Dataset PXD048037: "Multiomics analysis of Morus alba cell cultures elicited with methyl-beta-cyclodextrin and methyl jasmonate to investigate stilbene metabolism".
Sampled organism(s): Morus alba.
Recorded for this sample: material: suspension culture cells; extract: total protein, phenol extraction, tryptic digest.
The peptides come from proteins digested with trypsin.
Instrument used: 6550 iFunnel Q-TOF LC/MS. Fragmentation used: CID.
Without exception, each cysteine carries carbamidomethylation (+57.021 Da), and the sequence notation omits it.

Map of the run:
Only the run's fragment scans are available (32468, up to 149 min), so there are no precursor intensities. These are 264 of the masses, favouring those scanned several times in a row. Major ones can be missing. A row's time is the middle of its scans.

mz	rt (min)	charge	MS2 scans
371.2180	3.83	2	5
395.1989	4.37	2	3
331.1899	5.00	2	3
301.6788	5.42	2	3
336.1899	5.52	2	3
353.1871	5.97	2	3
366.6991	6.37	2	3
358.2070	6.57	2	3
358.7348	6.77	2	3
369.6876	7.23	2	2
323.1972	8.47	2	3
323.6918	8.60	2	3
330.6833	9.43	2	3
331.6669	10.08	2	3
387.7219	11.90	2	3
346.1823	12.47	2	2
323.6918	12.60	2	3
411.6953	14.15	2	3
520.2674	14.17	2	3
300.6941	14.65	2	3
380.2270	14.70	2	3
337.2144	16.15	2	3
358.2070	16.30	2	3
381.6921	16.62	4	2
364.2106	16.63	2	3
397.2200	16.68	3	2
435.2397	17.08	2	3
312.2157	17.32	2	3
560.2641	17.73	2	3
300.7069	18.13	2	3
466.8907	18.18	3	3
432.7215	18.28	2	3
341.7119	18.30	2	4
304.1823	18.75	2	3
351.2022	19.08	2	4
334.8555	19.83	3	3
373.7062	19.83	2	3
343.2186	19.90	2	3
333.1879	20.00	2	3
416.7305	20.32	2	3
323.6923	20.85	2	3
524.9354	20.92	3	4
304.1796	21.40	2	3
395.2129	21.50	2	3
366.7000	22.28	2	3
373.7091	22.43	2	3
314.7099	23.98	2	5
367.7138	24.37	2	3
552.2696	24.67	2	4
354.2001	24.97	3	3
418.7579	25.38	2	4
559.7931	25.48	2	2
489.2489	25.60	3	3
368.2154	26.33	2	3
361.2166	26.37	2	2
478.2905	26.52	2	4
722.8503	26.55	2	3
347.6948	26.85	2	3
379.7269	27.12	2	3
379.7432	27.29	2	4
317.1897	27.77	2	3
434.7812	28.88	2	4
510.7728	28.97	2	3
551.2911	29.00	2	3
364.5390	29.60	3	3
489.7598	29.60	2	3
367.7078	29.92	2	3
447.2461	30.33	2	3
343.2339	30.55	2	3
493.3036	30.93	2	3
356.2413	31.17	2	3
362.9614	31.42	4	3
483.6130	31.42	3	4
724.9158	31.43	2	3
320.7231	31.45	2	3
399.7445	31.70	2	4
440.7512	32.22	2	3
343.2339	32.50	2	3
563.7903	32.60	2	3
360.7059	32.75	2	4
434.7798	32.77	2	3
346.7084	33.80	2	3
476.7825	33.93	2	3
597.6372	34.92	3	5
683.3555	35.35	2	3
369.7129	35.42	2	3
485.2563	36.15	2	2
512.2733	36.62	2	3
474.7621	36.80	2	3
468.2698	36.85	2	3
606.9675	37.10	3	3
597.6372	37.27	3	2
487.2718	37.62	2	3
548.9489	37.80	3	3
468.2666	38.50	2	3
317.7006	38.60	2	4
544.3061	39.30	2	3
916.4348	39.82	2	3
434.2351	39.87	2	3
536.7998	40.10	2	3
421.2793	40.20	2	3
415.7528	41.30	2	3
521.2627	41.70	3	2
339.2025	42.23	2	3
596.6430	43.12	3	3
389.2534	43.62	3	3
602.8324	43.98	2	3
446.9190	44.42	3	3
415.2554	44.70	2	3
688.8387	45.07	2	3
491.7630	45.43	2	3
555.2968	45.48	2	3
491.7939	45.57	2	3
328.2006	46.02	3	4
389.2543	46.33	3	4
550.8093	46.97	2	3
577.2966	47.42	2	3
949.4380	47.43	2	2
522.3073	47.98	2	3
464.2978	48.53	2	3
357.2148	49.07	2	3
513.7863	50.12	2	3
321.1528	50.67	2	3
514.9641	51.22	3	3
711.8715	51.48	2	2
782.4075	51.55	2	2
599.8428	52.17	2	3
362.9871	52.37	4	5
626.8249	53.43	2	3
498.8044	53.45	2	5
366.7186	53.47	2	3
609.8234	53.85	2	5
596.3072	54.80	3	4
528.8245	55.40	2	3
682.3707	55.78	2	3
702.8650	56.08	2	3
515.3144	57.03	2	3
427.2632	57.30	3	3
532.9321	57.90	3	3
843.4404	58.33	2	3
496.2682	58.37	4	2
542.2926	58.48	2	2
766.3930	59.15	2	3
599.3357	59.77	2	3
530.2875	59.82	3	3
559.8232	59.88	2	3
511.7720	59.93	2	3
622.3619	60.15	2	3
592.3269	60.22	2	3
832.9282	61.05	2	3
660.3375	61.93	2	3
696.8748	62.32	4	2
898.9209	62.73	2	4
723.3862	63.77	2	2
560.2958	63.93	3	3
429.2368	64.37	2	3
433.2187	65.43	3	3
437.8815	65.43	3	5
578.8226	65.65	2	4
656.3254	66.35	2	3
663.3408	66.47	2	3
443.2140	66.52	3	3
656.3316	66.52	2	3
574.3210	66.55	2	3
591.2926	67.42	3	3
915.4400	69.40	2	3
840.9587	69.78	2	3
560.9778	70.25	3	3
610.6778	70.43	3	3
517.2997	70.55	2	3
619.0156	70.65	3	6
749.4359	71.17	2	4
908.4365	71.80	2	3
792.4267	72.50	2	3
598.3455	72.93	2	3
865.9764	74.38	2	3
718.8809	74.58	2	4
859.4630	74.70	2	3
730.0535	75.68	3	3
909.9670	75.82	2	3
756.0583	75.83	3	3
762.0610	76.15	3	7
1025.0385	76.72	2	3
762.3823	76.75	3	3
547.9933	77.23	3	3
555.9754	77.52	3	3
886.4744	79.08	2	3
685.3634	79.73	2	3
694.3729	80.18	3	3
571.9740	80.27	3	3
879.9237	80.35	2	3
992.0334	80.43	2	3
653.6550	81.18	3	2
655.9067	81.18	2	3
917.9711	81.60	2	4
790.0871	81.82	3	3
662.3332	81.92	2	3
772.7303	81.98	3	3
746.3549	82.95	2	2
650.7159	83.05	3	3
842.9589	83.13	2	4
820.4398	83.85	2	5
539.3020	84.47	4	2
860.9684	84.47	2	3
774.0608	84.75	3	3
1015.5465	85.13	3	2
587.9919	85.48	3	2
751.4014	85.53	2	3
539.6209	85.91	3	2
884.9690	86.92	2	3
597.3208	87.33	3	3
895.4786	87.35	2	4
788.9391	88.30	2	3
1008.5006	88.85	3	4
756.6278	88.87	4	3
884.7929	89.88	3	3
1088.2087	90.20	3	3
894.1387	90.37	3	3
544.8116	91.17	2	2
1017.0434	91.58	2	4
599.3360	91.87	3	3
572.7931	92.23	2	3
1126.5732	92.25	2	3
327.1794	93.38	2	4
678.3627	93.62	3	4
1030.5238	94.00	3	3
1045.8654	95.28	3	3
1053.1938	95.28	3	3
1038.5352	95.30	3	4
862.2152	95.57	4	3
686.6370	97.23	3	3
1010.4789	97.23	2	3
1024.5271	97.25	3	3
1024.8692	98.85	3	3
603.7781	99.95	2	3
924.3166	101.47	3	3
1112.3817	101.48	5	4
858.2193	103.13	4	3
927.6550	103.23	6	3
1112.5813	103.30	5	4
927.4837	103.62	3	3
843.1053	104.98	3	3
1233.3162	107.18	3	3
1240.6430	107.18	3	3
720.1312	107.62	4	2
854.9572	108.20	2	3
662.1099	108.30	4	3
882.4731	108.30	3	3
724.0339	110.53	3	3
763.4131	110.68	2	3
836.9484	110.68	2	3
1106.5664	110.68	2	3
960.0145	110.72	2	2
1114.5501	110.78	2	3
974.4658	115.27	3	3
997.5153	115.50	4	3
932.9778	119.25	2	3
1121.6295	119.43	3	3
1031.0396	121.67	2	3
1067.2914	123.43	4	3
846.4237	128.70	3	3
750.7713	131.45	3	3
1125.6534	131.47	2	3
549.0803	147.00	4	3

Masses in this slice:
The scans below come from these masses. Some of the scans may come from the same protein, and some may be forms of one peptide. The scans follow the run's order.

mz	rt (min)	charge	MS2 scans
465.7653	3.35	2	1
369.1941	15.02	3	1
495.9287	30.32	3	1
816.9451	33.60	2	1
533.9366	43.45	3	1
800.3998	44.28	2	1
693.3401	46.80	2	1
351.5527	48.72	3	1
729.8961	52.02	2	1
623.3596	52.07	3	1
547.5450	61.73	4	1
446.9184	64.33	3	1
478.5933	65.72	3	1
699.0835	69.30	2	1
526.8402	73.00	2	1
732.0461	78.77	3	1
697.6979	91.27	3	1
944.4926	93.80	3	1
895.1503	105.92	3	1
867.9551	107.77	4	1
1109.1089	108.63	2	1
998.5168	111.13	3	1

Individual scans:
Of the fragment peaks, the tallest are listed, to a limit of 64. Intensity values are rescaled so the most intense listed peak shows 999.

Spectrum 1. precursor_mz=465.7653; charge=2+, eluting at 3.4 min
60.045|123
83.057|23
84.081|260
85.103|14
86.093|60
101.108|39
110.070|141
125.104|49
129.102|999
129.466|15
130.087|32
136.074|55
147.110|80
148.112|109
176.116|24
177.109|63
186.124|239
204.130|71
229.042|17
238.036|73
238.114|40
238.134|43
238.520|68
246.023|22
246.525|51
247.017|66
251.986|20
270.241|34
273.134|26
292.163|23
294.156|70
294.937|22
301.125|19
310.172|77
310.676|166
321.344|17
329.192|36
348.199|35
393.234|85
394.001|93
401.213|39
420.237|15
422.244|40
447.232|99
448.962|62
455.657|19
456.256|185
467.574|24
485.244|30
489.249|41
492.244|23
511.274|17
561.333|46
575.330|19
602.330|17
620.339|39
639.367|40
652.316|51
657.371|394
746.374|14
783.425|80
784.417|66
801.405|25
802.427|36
Fragment annotation: no assignments
Suggested sequence: not identified

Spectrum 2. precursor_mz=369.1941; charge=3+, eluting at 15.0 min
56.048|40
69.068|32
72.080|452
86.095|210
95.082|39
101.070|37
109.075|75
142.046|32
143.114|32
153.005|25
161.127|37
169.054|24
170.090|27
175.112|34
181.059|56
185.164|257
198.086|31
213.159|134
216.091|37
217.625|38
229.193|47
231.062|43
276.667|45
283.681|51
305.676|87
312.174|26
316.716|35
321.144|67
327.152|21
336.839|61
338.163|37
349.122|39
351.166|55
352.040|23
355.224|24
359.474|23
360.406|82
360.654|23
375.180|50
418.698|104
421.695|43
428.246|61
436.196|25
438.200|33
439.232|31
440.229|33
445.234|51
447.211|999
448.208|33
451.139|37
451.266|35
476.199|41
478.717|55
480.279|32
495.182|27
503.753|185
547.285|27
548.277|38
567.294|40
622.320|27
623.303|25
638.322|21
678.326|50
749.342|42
Fragment annotation: 547.285 is y4, 678.326 is y5, 375.180 is y6++, 418.698 is y7++, 447.211 is y8++, 503.753 is y9++, 213.159 is b2, 428.246 is b5, 438.200 is y8-H2O++, 185.164 is a2, 72.080 is V immonium, 86.095 is L/I immonium
Suggested sequence: VIGSAMDKER
Confidence: 99%
Protein: hydroxyacylglutathione hydrolase (L484_016149, W9QKZ5, Morus notabilis)

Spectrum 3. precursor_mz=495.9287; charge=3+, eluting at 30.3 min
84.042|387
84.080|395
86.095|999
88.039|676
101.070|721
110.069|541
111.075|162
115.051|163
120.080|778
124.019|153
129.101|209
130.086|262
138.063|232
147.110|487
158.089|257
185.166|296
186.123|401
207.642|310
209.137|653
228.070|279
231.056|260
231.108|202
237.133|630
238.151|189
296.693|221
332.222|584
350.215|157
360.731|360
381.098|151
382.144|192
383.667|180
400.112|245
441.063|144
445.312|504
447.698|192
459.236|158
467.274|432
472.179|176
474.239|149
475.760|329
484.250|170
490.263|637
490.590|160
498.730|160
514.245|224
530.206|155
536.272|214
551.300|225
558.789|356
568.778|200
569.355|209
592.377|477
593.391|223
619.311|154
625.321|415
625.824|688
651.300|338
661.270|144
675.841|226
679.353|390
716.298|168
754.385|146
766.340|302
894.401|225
Fragment annotation: 147.110 is y1, 332.222 is y3, 445.312 is y4, 592.377 is y5, 296.693 is y5++, 568.778 is y10++, 625.321 is y11++, 237.133 is b2, 350.215 is b3, 536.272 is b5, 651.300 is b6, 766.340 is b7, 383.667 is b7++, 894.401 is b8, 447.698 is b8++, 129.101 is y1-H2O, 130.086 is y1-NH3, 209.137 is a2, 84.080 is K-NH3 immonium, 86.095 is L/I immonium, 88.039 is D immonium, 101.070 is Q immonium, 110.069 is H immonium, 120.080 is F immonium
Suggested sequence: HVIGEDDQFIGKK
Confidence: 99%
Protein: Triosephosphate isomerase (L484_024951, W9R6S4, Morus notabilis)

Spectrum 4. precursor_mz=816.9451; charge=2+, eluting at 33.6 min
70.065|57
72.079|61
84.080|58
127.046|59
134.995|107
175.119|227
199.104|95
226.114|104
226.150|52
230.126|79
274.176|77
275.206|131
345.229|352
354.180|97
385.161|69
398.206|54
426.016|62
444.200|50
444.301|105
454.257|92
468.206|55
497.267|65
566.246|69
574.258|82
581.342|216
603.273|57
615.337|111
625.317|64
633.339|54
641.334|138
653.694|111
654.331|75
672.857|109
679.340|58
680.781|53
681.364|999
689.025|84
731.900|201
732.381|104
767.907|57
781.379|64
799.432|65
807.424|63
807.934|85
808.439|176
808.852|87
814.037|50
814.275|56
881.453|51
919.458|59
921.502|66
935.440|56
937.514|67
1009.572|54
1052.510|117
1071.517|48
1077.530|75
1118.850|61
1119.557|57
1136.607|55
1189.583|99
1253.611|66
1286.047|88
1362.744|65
Fragment annotation: 175.119 is y1, 345.229 is y3, 444.301 is y4, 581.342 is y5, 937.514 is y8, 1136.607 is y10, 681.364 is y12++, 731.900 is y13++, 497.267 is b5, 625.317 is b6, 1052.510 is b10, 1189.583 is b11, 672.857 is y12-NH3++, 679.340 is b7-NH3, 935.440 is b9-H2O, 807.934 is prec-H2O++, 808.439 is prec-NH3++, 70.065 is P immonium, 72.079 is V immonium
Suggested sequence: VATPQQAQEVHVAVR
Confidence: 99%
Protein: Triosephosphate isomerase (L484_024951, W9R6S4, Morus notabilis)

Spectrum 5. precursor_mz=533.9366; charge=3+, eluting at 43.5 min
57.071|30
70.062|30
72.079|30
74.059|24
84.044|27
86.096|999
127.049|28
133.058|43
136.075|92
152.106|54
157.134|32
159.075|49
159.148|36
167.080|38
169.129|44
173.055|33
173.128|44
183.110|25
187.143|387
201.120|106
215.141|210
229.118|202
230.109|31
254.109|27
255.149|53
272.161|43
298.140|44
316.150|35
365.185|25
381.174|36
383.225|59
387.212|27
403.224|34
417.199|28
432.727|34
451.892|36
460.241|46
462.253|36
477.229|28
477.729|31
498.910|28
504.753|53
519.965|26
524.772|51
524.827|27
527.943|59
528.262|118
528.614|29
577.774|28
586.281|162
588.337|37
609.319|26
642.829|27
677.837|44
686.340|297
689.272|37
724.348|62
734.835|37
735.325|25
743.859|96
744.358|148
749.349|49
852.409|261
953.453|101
Fragment annotation: 74.059 is y1++, 460.241 is y4, 588.337 is y5, 432.727 is y7++, 504.753 is y9++, 586.281 is y10++, 642.829 is y11++, 686.340 is y12++, 743.859 is y13++, 229.118 is b2, 316.150 is b3, 577.774 is y10-NH3++, 677.837 is y12-NH3++, 298.140 is b3-H2O, 201.120 is a2, 528.262 is prec-NH3+++, 84.044 is E-H2O immonium, 86.096 is L/I immonium, 136.075 is Y immonium, 744.358 is y13++ 13C
Suggested sequence: LDSIYGSFEKPSEK
Confidence: 99%
Protein: 60S ribosomal protein L4 (L484_003849, W9S2S7, Morus notabilis)

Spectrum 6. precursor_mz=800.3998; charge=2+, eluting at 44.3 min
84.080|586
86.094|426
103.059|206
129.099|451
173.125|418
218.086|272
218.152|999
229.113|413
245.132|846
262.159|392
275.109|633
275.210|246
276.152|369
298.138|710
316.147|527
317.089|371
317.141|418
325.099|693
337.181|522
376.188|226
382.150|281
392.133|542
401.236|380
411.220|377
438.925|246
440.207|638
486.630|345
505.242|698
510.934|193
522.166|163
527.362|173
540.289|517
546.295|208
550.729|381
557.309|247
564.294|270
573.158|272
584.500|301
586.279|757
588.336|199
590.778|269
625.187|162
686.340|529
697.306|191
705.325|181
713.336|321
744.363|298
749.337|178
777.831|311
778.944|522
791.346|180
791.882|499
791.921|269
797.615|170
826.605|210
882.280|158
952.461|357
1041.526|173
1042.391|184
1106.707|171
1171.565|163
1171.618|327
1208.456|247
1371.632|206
Same neutral mass as scan 5, at another charge. The peaks in common include that scan's b2, b3, y5, y10++ and y12++.
Fragment annotation: 276.152 is y2, 588.336 is y5, 1171.565 is y10, 586.279 is y10++, 686.340 is y12++, 229.113 is b2, 316.147 is b3, 298.138 is b3-H2O, 411.220 is b4-H2O, 791.882 is prec-NH3++, 84.080 is K-NH3 immonium, 86.094 is L/I immonium
Suggested sequence: LDSIYGSFEKPSEK
Confidence: 90%
Protein: 60S ribosomal protein L4 (L484_003849, W9S2S7, Morus notabilis)

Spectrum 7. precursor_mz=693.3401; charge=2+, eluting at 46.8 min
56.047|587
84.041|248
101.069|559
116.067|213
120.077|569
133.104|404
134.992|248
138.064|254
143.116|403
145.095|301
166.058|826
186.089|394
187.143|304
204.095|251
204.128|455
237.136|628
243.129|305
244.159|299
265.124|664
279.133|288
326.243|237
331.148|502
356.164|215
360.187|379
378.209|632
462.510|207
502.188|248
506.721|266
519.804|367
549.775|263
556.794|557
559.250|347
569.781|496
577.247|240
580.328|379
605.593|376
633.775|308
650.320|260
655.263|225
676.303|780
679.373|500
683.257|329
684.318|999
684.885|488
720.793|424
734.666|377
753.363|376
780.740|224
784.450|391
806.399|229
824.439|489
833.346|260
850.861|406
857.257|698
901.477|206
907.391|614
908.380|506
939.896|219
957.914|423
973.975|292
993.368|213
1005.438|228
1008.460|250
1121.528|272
Fragment annotation: no assignments
Suggested sequence: none found

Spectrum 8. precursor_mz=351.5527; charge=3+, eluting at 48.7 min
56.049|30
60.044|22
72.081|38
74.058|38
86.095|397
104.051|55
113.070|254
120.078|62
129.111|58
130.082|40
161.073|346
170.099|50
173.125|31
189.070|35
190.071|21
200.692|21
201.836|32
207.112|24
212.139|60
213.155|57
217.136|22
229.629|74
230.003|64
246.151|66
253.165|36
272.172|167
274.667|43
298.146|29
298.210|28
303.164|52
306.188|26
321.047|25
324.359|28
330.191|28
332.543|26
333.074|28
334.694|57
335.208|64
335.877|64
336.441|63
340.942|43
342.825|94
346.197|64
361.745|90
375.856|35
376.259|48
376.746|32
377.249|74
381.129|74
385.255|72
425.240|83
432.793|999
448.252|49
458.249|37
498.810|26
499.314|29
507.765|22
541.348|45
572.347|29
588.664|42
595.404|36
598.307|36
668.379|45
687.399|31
Fragment annotation: 272.172 is y2, 385.255 is y3, 595.404 is y5, 432.793 is y7++, 332.543 is y8+++, 189.070 is b2, 458.249 is b4, 229.629 is b4++, 668.379 is b6, 334.694 is b6++, 161.073 is a2, 86.095 is L/I immonium, 104.051 is M immonium
Suggested sequence: GMLRPLLPR
Confidence: 85%
Protein: Putative quinone-oxidoreductase-like protein (L484_015811, W9RDN0, Morus notabilis)

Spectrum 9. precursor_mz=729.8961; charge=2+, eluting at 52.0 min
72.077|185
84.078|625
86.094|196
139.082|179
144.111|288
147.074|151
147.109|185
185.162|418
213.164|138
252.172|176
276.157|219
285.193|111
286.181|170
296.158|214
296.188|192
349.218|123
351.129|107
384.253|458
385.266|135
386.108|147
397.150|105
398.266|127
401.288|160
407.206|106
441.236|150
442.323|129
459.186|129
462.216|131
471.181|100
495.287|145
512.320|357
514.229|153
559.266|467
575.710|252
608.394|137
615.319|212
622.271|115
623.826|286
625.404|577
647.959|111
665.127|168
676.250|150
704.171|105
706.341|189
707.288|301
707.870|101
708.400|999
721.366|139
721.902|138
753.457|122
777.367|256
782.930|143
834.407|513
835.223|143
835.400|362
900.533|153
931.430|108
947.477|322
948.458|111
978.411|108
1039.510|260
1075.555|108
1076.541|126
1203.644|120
Fragment annotation: 276.157 is y2, 462.216 is y4, 559.266 is y5, 706.341 is y6, 777.367 is y7, 834.407 is y8, 947.477 is y9, 1075.555 is y10, 623.826 is y11++, 384.253 is b3, 512.320 is b4, 625.404 is b5, 753.457 is b7, 900.533 is b8, 615.319 is y11-NH3++, 495.287 is b4-NH3, 185.162 is a2, 86.094 is L/I immonium
Suggested sequence: VLK[Carbamyl]QIGAFPDAEK
Confidence: 70%
Lower-ranked matches: [Carbamyl]-VLKQIGAFPDAEK, probability 20%
Localization is not certain.
Protein: 60S ribosomal protein L4 (L484_003849, W9S2S7, Morus notabilis)

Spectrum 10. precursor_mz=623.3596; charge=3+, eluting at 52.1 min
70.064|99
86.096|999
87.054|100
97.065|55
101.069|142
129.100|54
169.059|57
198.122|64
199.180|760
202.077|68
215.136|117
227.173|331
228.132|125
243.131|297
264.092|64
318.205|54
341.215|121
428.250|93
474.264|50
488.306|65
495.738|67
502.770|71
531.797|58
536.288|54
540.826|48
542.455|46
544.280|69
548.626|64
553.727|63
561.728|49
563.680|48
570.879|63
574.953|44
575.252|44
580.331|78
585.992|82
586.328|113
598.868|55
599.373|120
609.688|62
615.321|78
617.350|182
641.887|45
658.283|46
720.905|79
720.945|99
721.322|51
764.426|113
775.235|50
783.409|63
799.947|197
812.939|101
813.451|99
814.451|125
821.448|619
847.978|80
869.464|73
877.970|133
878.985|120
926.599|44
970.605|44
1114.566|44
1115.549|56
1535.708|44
Fragment annotation: 318.205 is y2, 598.868 is y10++, 720.905 is y12++, 764.426 is y13++, 821.448 is y14++, 877.970 is y15++, 227.173 is b2, 341.215 is b3, 428.250 is b4, 129.100 is y1-H2O, 540.826 is y9-NH3++, 812.939 is y14-NH3++, 869.464 is y15-NH3++, 199.180 is a2, 617.350 is prec-H2O+++, 228.132 is internal IN, 70.064 is P immonium, 86.096 is L/I immonium, 87.054 is N immonium, 101.069 is Q immonium
Suggested sequence: IINSDEVQSVVRPIK[Carbamyl]K
Confidence: 20%
Lower-ranked matches: IINSDEVQSVVRPIKK[Carbamyl], probability 10%
Localization is not certain.
Protein: 60S ribosomal protein L4 (L484_003849, W9S2S7, Morus notabilis), if the peptide is right

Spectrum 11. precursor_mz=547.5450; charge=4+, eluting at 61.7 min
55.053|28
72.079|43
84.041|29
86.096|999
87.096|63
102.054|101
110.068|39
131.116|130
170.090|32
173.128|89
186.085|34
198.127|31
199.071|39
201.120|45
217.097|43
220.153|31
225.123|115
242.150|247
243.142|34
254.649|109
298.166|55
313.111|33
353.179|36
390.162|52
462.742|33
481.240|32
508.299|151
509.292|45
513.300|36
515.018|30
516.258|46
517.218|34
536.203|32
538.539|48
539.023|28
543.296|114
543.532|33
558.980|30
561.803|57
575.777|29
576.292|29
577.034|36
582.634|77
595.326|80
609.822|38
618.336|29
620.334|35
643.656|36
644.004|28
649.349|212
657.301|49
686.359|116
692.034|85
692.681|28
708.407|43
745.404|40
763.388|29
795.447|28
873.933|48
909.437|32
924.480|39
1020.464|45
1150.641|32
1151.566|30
Fragment annotation: 508.299 is y4, 254.649 is y4++, 595.326 is y5, 298.166 is y5++, 708.407 is y6, 795.447 is y7, 924.480 is y8, 462.742 is y8++, 1150.641 is y10, 745.404 is y13++, 582.634 is y16+++, 620.334 is y17+++, 649.349 is y18+++, 692.034 is y19+++, 242.150 is b2, 513.300 is b5, 225.123 is b2-NH3, 1020.464 is b10-NH3, 543.296 is prec-NH3++++, 186.085 is internal GQ, 72.079 is V immonium, 86.096 is L/I immonium, 102.054 is E immonium
Suggested sequence: IQSLAGQHSDILESLSPHVR
Confidence: 99%
Protein: 37S ribosomal protein S16 (L484_027296, W9R615, Morus notabilis)

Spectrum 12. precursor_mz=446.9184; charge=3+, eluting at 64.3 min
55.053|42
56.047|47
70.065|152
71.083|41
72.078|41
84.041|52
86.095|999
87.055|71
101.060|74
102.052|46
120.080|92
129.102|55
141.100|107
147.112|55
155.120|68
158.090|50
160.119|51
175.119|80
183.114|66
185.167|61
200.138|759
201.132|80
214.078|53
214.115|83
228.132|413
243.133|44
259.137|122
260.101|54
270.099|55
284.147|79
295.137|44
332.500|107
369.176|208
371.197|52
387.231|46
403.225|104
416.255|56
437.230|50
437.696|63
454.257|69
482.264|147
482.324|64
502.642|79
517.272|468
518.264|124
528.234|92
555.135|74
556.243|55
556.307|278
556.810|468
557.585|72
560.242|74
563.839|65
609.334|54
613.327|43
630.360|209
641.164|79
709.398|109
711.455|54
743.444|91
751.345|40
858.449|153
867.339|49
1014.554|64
Fragment annotation: 175.119 is y1, 403.225 is y3, 517.272 is y4, 259.137 is y4++, 630.360 is y5, 743.444 is y6, 1014.554 is y9, 556.307 is y10++, 228.132 is b2, 709.398 is b7, 158.090 is y1-NH3, 613.327 is y5-NH3, 87.055 is a1, 200.138 is a2, 369.176 is internal PGVD, 70.065 is P immonium, 72.078 is V immonium, 86.095 is L/I immonium
Suggested sequence: NIPGVDIINVER
Confidence: 99%
Protein: 60S ribosomal protein L4 (L484_003849, W9S2S7, Morus notabilis)

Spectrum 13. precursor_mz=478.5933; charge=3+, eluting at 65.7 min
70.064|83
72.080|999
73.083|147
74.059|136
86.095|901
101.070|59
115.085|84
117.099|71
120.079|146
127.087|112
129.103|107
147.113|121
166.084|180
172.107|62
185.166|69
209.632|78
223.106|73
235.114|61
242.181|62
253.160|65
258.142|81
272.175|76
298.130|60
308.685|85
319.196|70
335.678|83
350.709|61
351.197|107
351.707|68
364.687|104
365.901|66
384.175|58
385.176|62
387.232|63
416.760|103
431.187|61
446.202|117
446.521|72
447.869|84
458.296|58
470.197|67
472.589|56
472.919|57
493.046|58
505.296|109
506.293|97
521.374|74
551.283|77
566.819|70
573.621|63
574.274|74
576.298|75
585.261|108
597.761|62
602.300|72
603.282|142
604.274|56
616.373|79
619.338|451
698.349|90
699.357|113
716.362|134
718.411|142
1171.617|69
Fragment annotation: 147.113 is y1, 74.059 is y1++, 319.196 is y3, 505.296 is y5, 619.338 is y6, 718.411 is y7, 431.187 is b4, 603.282 is b6, 716.362 is b7, 129.103 is y1-H2O, 350.709 is y7-H2O++, 351.197 is y7-NH3++, 566.819 is y11-H2O++, 585.261 is b6-H2O, 698.349 is b7-H2O, 127.087 is a2, 472.589 is prec-H2O+++, 472.919 is prec-NH3+++, 70.064 is P immonium, 72.080 is V immonium, 86.095 is L/I immonium, 120.079 is F immonium, 73.083 is V immonium 13C
Suggested sequence: GPEFATIVNSVTAK
Confidence: 99%
Protein: Triosephosphate isomerase (L484_024951, W9R6S4, Morus notabilis)

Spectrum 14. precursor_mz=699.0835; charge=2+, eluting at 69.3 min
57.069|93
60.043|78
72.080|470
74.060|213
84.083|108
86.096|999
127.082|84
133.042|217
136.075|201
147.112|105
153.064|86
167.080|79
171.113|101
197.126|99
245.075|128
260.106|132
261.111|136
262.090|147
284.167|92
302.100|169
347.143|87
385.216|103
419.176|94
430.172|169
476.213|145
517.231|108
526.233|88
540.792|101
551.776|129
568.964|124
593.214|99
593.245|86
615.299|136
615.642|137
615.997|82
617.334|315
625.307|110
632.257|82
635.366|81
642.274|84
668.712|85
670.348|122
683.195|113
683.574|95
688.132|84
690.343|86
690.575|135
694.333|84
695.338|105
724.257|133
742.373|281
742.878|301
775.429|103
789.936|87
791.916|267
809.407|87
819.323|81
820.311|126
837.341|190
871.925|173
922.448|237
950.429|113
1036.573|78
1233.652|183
Fragment annotation: no assignments
Suggested sequence: no confident match

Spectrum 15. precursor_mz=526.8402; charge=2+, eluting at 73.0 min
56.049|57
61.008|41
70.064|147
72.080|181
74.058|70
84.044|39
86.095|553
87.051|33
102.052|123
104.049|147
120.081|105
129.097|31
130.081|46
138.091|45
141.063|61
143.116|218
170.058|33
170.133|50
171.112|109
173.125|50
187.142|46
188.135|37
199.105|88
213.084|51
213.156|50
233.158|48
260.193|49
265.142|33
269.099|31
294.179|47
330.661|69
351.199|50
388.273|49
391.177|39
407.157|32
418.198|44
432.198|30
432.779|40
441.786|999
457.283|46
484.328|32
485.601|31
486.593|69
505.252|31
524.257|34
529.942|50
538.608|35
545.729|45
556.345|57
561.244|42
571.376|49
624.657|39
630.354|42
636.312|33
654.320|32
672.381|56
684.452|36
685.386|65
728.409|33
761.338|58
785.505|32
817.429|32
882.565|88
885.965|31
Fragment annotation: 260.193 is y2, 571.376 is y5, 684.452 is y6, 785.505 is y7, 882.565 is y8, 441.786 is y8++, 171.112 is b2, 432.779 is y8-H2O++, 351.199 is b4-H2O, 143.116 is a2, 199.105 is internal PT, 70.064 is P immonium, 74.058 is T immonium, 86.095 is L/I immonium
Suggested sequence: GLPTIPTILK
Confidence: 98%
Protein: hydroxyacylglutathione hydrolase (L484_016149, W9QKZ5, Morus notabilis)

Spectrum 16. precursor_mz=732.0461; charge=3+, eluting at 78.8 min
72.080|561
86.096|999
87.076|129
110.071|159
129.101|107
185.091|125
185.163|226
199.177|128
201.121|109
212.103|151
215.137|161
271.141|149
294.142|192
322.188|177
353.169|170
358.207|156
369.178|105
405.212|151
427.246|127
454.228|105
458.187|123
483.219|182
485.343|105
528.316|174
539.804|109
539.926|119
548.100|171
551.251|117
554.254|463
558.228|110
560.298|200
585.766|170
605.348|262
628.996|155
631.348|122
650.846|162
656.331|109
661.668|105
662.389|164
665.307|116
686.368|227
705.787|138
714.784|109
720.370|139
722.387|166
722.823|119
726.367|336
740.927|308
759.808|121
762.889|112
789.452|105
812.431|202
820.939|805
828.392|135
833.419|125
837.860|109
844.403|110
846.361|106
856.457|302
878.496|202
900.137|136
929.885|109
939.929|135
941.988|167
Fragment annotation: 605.348 is y12++, 740.927 is y15++, 820.939 is y16++, 856.457 is y17++, 941.988 is y19++, 369.178 is b4, 483.219 is b5, 554.254 is b6, 129.101 is y1-H2O, 812.431 is y16-NH3++, 294.142 is b3-H2O, 185.091 is a2, 726.367 is prec-NH3+++, 201.121 is internal TV, 215.137 is internal TI, 271.141 is internal VGN, 322.188 is internal LHA, 72.080 is V immonium, 86.096 is L/I immonium, 110.071 is H immonium
Suggested sequence: [Gln->pyro-Glu]-QTVGNACGTIGLLHAVGNITSK
Confidence: 90%
Protein: ubiquitinyl hydrolase 1 (L484_024018, W9RXQ9, Morus notabilis)

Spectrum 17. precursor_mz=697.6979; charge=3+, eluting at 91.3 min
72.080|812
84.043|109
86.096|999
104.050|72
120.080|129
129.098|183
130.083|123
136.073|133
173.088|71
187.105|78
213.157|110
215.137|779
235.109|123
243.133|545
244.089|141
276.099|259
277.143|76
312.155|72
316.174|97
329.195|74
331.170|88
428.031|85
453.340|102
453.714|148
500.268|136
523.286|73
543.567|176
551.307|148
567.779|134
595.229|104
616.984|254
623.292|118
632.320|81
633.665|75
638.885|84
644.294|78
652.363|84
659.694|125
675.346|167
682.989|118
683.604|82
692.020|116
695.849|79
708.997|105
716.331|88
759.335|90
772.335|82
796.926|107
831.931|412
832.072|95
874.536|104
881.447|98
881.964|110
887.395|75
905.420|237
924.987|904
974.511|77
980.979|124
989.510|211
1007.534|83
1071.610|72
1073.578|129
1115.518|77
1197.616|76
Fragment annotation: 632.320 is y6, 905.420 is y9, 831.931 is y16++, 924.987 is y18++, 616.984 is y18+++, 989.510 is y19++, 243.133 is b2, 500.268 is b5, 974.511 is b9, 1073.578 is b10, 887.395 is y9-H2O, 980.979 is y19-NH3++, 312.155 is b3-H2O, 215.137 is a2, 692.020 is prec-NH3+++, 72.080 is V immonium, 86.096 is L/I immonium
Suggested sequence: IESVAELPLVISDAAEGVEK plus a sodium ion in place of a proton (+21.982 Da), site not determined
Confidence: 40%
Protein: 60S ribosomal protein L4 (L484_003849, W9S2S7, Morus notabilis), if the peptide is right

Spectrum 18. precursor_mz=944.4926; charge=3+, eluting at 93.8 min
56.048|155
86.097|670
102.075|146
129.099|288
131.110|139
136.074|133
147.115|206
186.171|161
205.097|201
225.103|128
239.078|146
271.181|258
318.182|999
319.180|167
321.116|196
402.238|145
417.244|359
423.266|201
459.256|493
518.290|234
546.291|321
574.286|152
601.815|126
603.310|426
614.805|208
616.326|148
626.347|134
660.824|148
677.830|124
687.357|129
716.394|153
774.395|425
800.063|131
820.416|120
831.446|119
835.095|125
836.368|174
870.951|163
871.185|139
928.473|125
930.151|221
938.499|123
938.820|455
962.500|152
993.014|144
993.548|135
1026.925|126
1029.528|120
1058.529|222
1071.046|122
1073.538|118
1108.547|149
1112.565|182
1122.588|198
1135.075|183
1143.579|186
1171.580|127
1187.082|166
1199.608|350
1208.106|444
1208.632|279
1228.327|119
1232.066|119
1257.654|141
Fragment annotation: no assignments
Suggested sequence: no confident match

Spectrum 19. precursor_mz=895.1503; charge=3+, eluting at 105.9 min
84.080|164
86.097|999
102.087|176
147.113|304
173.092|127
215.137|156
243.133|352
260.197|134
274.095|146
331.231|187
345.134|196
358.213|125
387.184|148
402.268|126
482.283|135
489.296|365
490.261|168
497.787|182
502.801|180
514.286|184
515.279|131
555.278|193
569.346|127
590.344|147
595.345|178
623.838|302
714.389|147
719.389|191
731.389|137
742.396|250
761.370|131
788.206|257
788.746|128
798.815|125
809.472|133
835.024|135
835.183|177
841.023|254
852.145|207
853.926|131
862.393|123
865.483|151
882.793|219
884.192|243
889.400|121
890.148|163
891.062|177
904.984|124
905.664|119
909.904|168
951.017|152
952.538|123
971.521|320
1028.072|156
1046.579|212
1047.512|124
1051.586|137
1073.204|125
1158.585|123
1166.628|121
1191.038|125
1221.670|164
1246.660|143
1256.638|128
Fragment annotation: 147.113 is y1, 260.197 is y2, 331.231 is y3, 402.268 is y4, 489.296 is y5, 590.344 is y6, 1046.579 is y10, 1246.660 is y12, 623.838 is y12++, 971.521 is y19++, 1028.072 is y20++, 243.133 is b2, 742.396 is b7, 952.538 is b9, 1051.586 is b10, 515.279 is y10-NH3++, 1158.585 is y11-NH3, 215.137 is a2, 387.184 is internal ESVA, 84.080 is K-NH3 immonium, 86.097 is L/I immonium
Suggested sequence: IESVAELPLVISDAAEGVEK[Carbamyl]TSAAIK
Confidence: 90%
Protein: 60S ribosomal protein L4 (L484_003849, W9S2S7, Morus notabilis)

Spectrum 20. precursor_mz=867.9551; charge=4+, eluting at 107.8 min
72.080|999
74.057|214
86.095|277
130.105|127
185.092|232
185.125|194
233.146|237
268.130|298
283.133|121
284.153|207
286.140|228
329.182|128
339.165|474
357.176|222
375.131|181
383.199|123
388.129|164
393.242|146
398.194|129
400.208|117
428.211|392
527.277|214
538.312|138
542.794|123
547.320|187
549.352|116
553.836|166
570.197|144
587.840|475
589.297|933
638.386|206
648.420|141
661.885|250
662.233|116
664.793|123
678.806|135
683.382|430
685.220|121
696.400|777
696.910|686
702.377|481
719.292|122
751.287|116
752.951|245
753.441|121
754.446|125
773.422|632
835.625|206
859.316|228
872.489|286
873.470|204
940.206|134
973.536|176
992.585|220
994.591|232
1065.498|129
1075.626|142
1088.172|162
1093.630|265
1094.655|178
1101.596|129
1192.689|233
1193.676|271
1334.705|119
Fragment annotation: 589.297 is y5, 702.377 is y6, 773.422 is y7, 872.489 is y8, 973.536 is y9, 1101.596 is y10, 329.182 is internal TVQ, 638.386 is internal PLVTVQ, 72.080 is V immonium, 86.095 is L/I immonium
Suggested sequence: AATAAVRPLVTVQALEGD[Methyl]MATDTAQTVALPDVMK
Confidence: 10%
Lower-ranked matches: AATAAVRPLVTVQALEGDMATD[Methyl]TAQTVALPDVMK, probability 10%; AATAAVRPLVTVQALE[Methyl]GDMATDTAQTVALPDVMK, probability 5%; AATAAVR[Methyl]PLVTVQALEGDMATDTAQTVALPDVMK, probability 5%
Localization is not certain.
Protein: 60S ribosomal protein L4 (L484_003849, W9S2S7, Morus notabilis), if the peptide is right

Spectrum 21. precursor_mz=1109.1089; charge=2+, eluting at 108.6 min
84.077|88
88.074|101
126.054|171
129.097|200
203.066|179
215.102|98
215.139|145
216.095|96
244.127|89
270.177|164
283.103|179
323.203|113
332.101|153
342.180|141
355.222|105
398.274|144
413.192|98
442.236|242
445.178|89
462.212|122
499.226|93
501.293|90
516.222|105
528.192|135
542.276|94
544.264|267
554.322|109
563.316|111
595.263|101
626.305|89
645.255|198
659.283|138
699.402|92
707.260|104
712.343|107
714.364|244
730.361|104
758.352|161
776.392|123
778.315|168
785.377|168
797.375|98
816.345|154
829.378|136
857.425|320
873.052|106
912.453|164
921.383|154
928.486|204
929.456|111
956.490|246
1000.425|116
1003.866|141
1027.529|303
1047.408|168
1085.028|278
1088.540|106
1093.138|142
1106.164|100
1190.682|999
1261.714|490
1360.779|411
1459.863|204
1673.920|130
Fragment annotation: 1190.682 is y10, 1261.714 is y11, 1360.779 is y12, 1459.863 is y13, 1673.920 is y15, 544.264 is b5, 659.283 is b6, 758.352 is b7, 857.425 is b8, 956.490 is b9, 1027.529 is b10, 215.139 is a2, 730.361 is a7, 342.180 is internal PPF
Suggested sequence: LESDVDVVVAPPFVYLDLVK
Confidence: 90%
Protein: Triosephosphate isomerase (L484_024951, W9R6S4, Morus notabilis)

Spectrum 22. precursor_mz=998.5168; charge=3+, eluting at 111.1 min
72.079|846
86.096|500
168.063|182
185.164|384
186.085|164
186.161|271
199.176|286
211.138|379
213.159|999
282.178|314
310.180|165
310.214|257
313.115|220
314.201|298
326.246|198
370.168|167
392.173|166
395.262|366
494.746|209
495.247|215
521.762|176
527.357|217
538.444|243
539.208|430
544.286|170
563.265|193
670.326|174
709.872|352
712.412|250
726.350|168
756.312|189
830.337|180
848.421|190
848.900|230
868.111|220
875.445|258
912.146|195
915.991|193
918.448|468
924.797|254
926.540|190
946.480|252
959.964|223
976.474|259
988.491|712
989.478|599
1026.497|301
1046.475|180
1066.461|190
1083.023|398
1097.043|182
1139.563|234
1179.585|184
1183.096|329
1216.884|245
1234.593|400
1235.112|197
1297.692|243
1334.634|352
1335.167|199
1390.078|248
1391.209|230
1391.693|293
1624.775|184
Fragment annotation: no assignments
Suggested sequence: no peptide assigned

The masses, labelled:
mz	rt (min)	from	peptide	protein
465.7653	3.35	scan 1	unknown	-
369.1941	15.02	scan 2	VIGSAMDKER	hydroxyacylglutathione hydrolase (W9QKZ5)
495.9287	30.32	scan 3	HVIGEDDQFIGKK	Triosephosphate isomerase (W9R6S4)
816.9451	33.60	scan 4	VATPQQAQEVHVAVR	Triosephosphate isomerase (W9R6S4)
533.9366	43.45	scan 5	LDSIYGSFEKPSEK	60S ribosomal protein L4 (W9S2S7)
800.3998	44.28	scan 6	LDSIYGSFEKPSEK	60S ribosomal protein L4 (W9S2S7)
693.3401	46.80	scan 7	unknown	-
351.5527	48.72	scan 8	GMLRPLLPR	Putative quinone-oxidoreductase-like protein (W9RDN0)
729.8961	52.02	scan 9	VLK[Carbamyl]QIGAFPDAEK (site uncertain)	60S ribosomal protein L4 (W9S2S7)
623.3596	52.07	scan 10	IINSDEVQSVVRPIK[Carbamyl]K (only a guess)	60S ribosomal protein L4 (W9S2S7), if the peptide is right
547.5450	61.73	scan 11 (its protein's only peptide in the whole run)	IQSLAGQHSDILESLSPHVR	37S ribosomal protein S16 (W9R615) (rests on one peptide)
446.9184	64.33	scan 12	NIPGVDIINVER	60S ribosomal protein L4 (W9S2S7)
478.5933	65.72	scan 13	GPEFATIVNSVTAK	Triosephosphate isomerase (W9R6S4)
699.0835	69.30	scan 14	unknown	-
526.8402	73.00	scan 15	GLPTIPTILK	hydroxyacylglutathione hydrolase (W9QKZ5)
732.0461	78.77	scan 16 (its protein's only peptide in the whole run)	[Gln->pyro-Glu]-QTVGNACGTIGLLHAVGNITSK	ubiquitinyl hydrolase 1 (W9RXQ9) (rests on one peptide)
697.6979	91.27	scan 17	IESVAELPLVISDAAEGVEK plus a sodium ion in place of a proton (+21.982 Da), site not determined (only a guess)	60S ribosomal protein L4 (W9S2S7), if the peptide is right
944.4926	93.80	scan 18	unknown	-
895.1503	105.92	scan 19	IESVAELPLVISDAAEGVEK[Carbamyl]TSAAIK	60S ribosomal protein L4 (W9S2S7)
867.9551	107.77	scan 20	AATAAVRPLVTVQALEGD[Methyl]MATDTAQTVALPDVMK (only a guess)	60S ribosomal protein L4 (W9S2S7), if the peptide is right
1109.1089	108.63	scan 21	LESDVDVVVAPPFVYLDLVK	Triosephosphate isomerase (W9R6S4)
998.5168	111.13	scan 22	unknown	-

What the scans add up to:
- Scans 2 and 15: 2 peptides of hydroxyacylglutathione hydrolase (L484_016149, W9QKZ5, Morus notabilis). These scans cover residues 148-157 and 277-286 of its 328 residues.
- Scans 3, 4, 13 and 21: 4 peptides of Triosephosphate isomerase (L484_024951, W9R6S4, Morus notabilis). These scans cover residues 102-121, 169-181, 244-258 and 307-320 of its 324 residues.
- Scans 5, 6, 9, 12 and 19: 4 peptides of 60S ribosomal protein L4 (L484_003849, W9S2S7, Morus notabilis). These scans cover residues 150-188, 230-241 and 267-280 of its 408 residues. Scans 10, 17 and 20 may belong here too.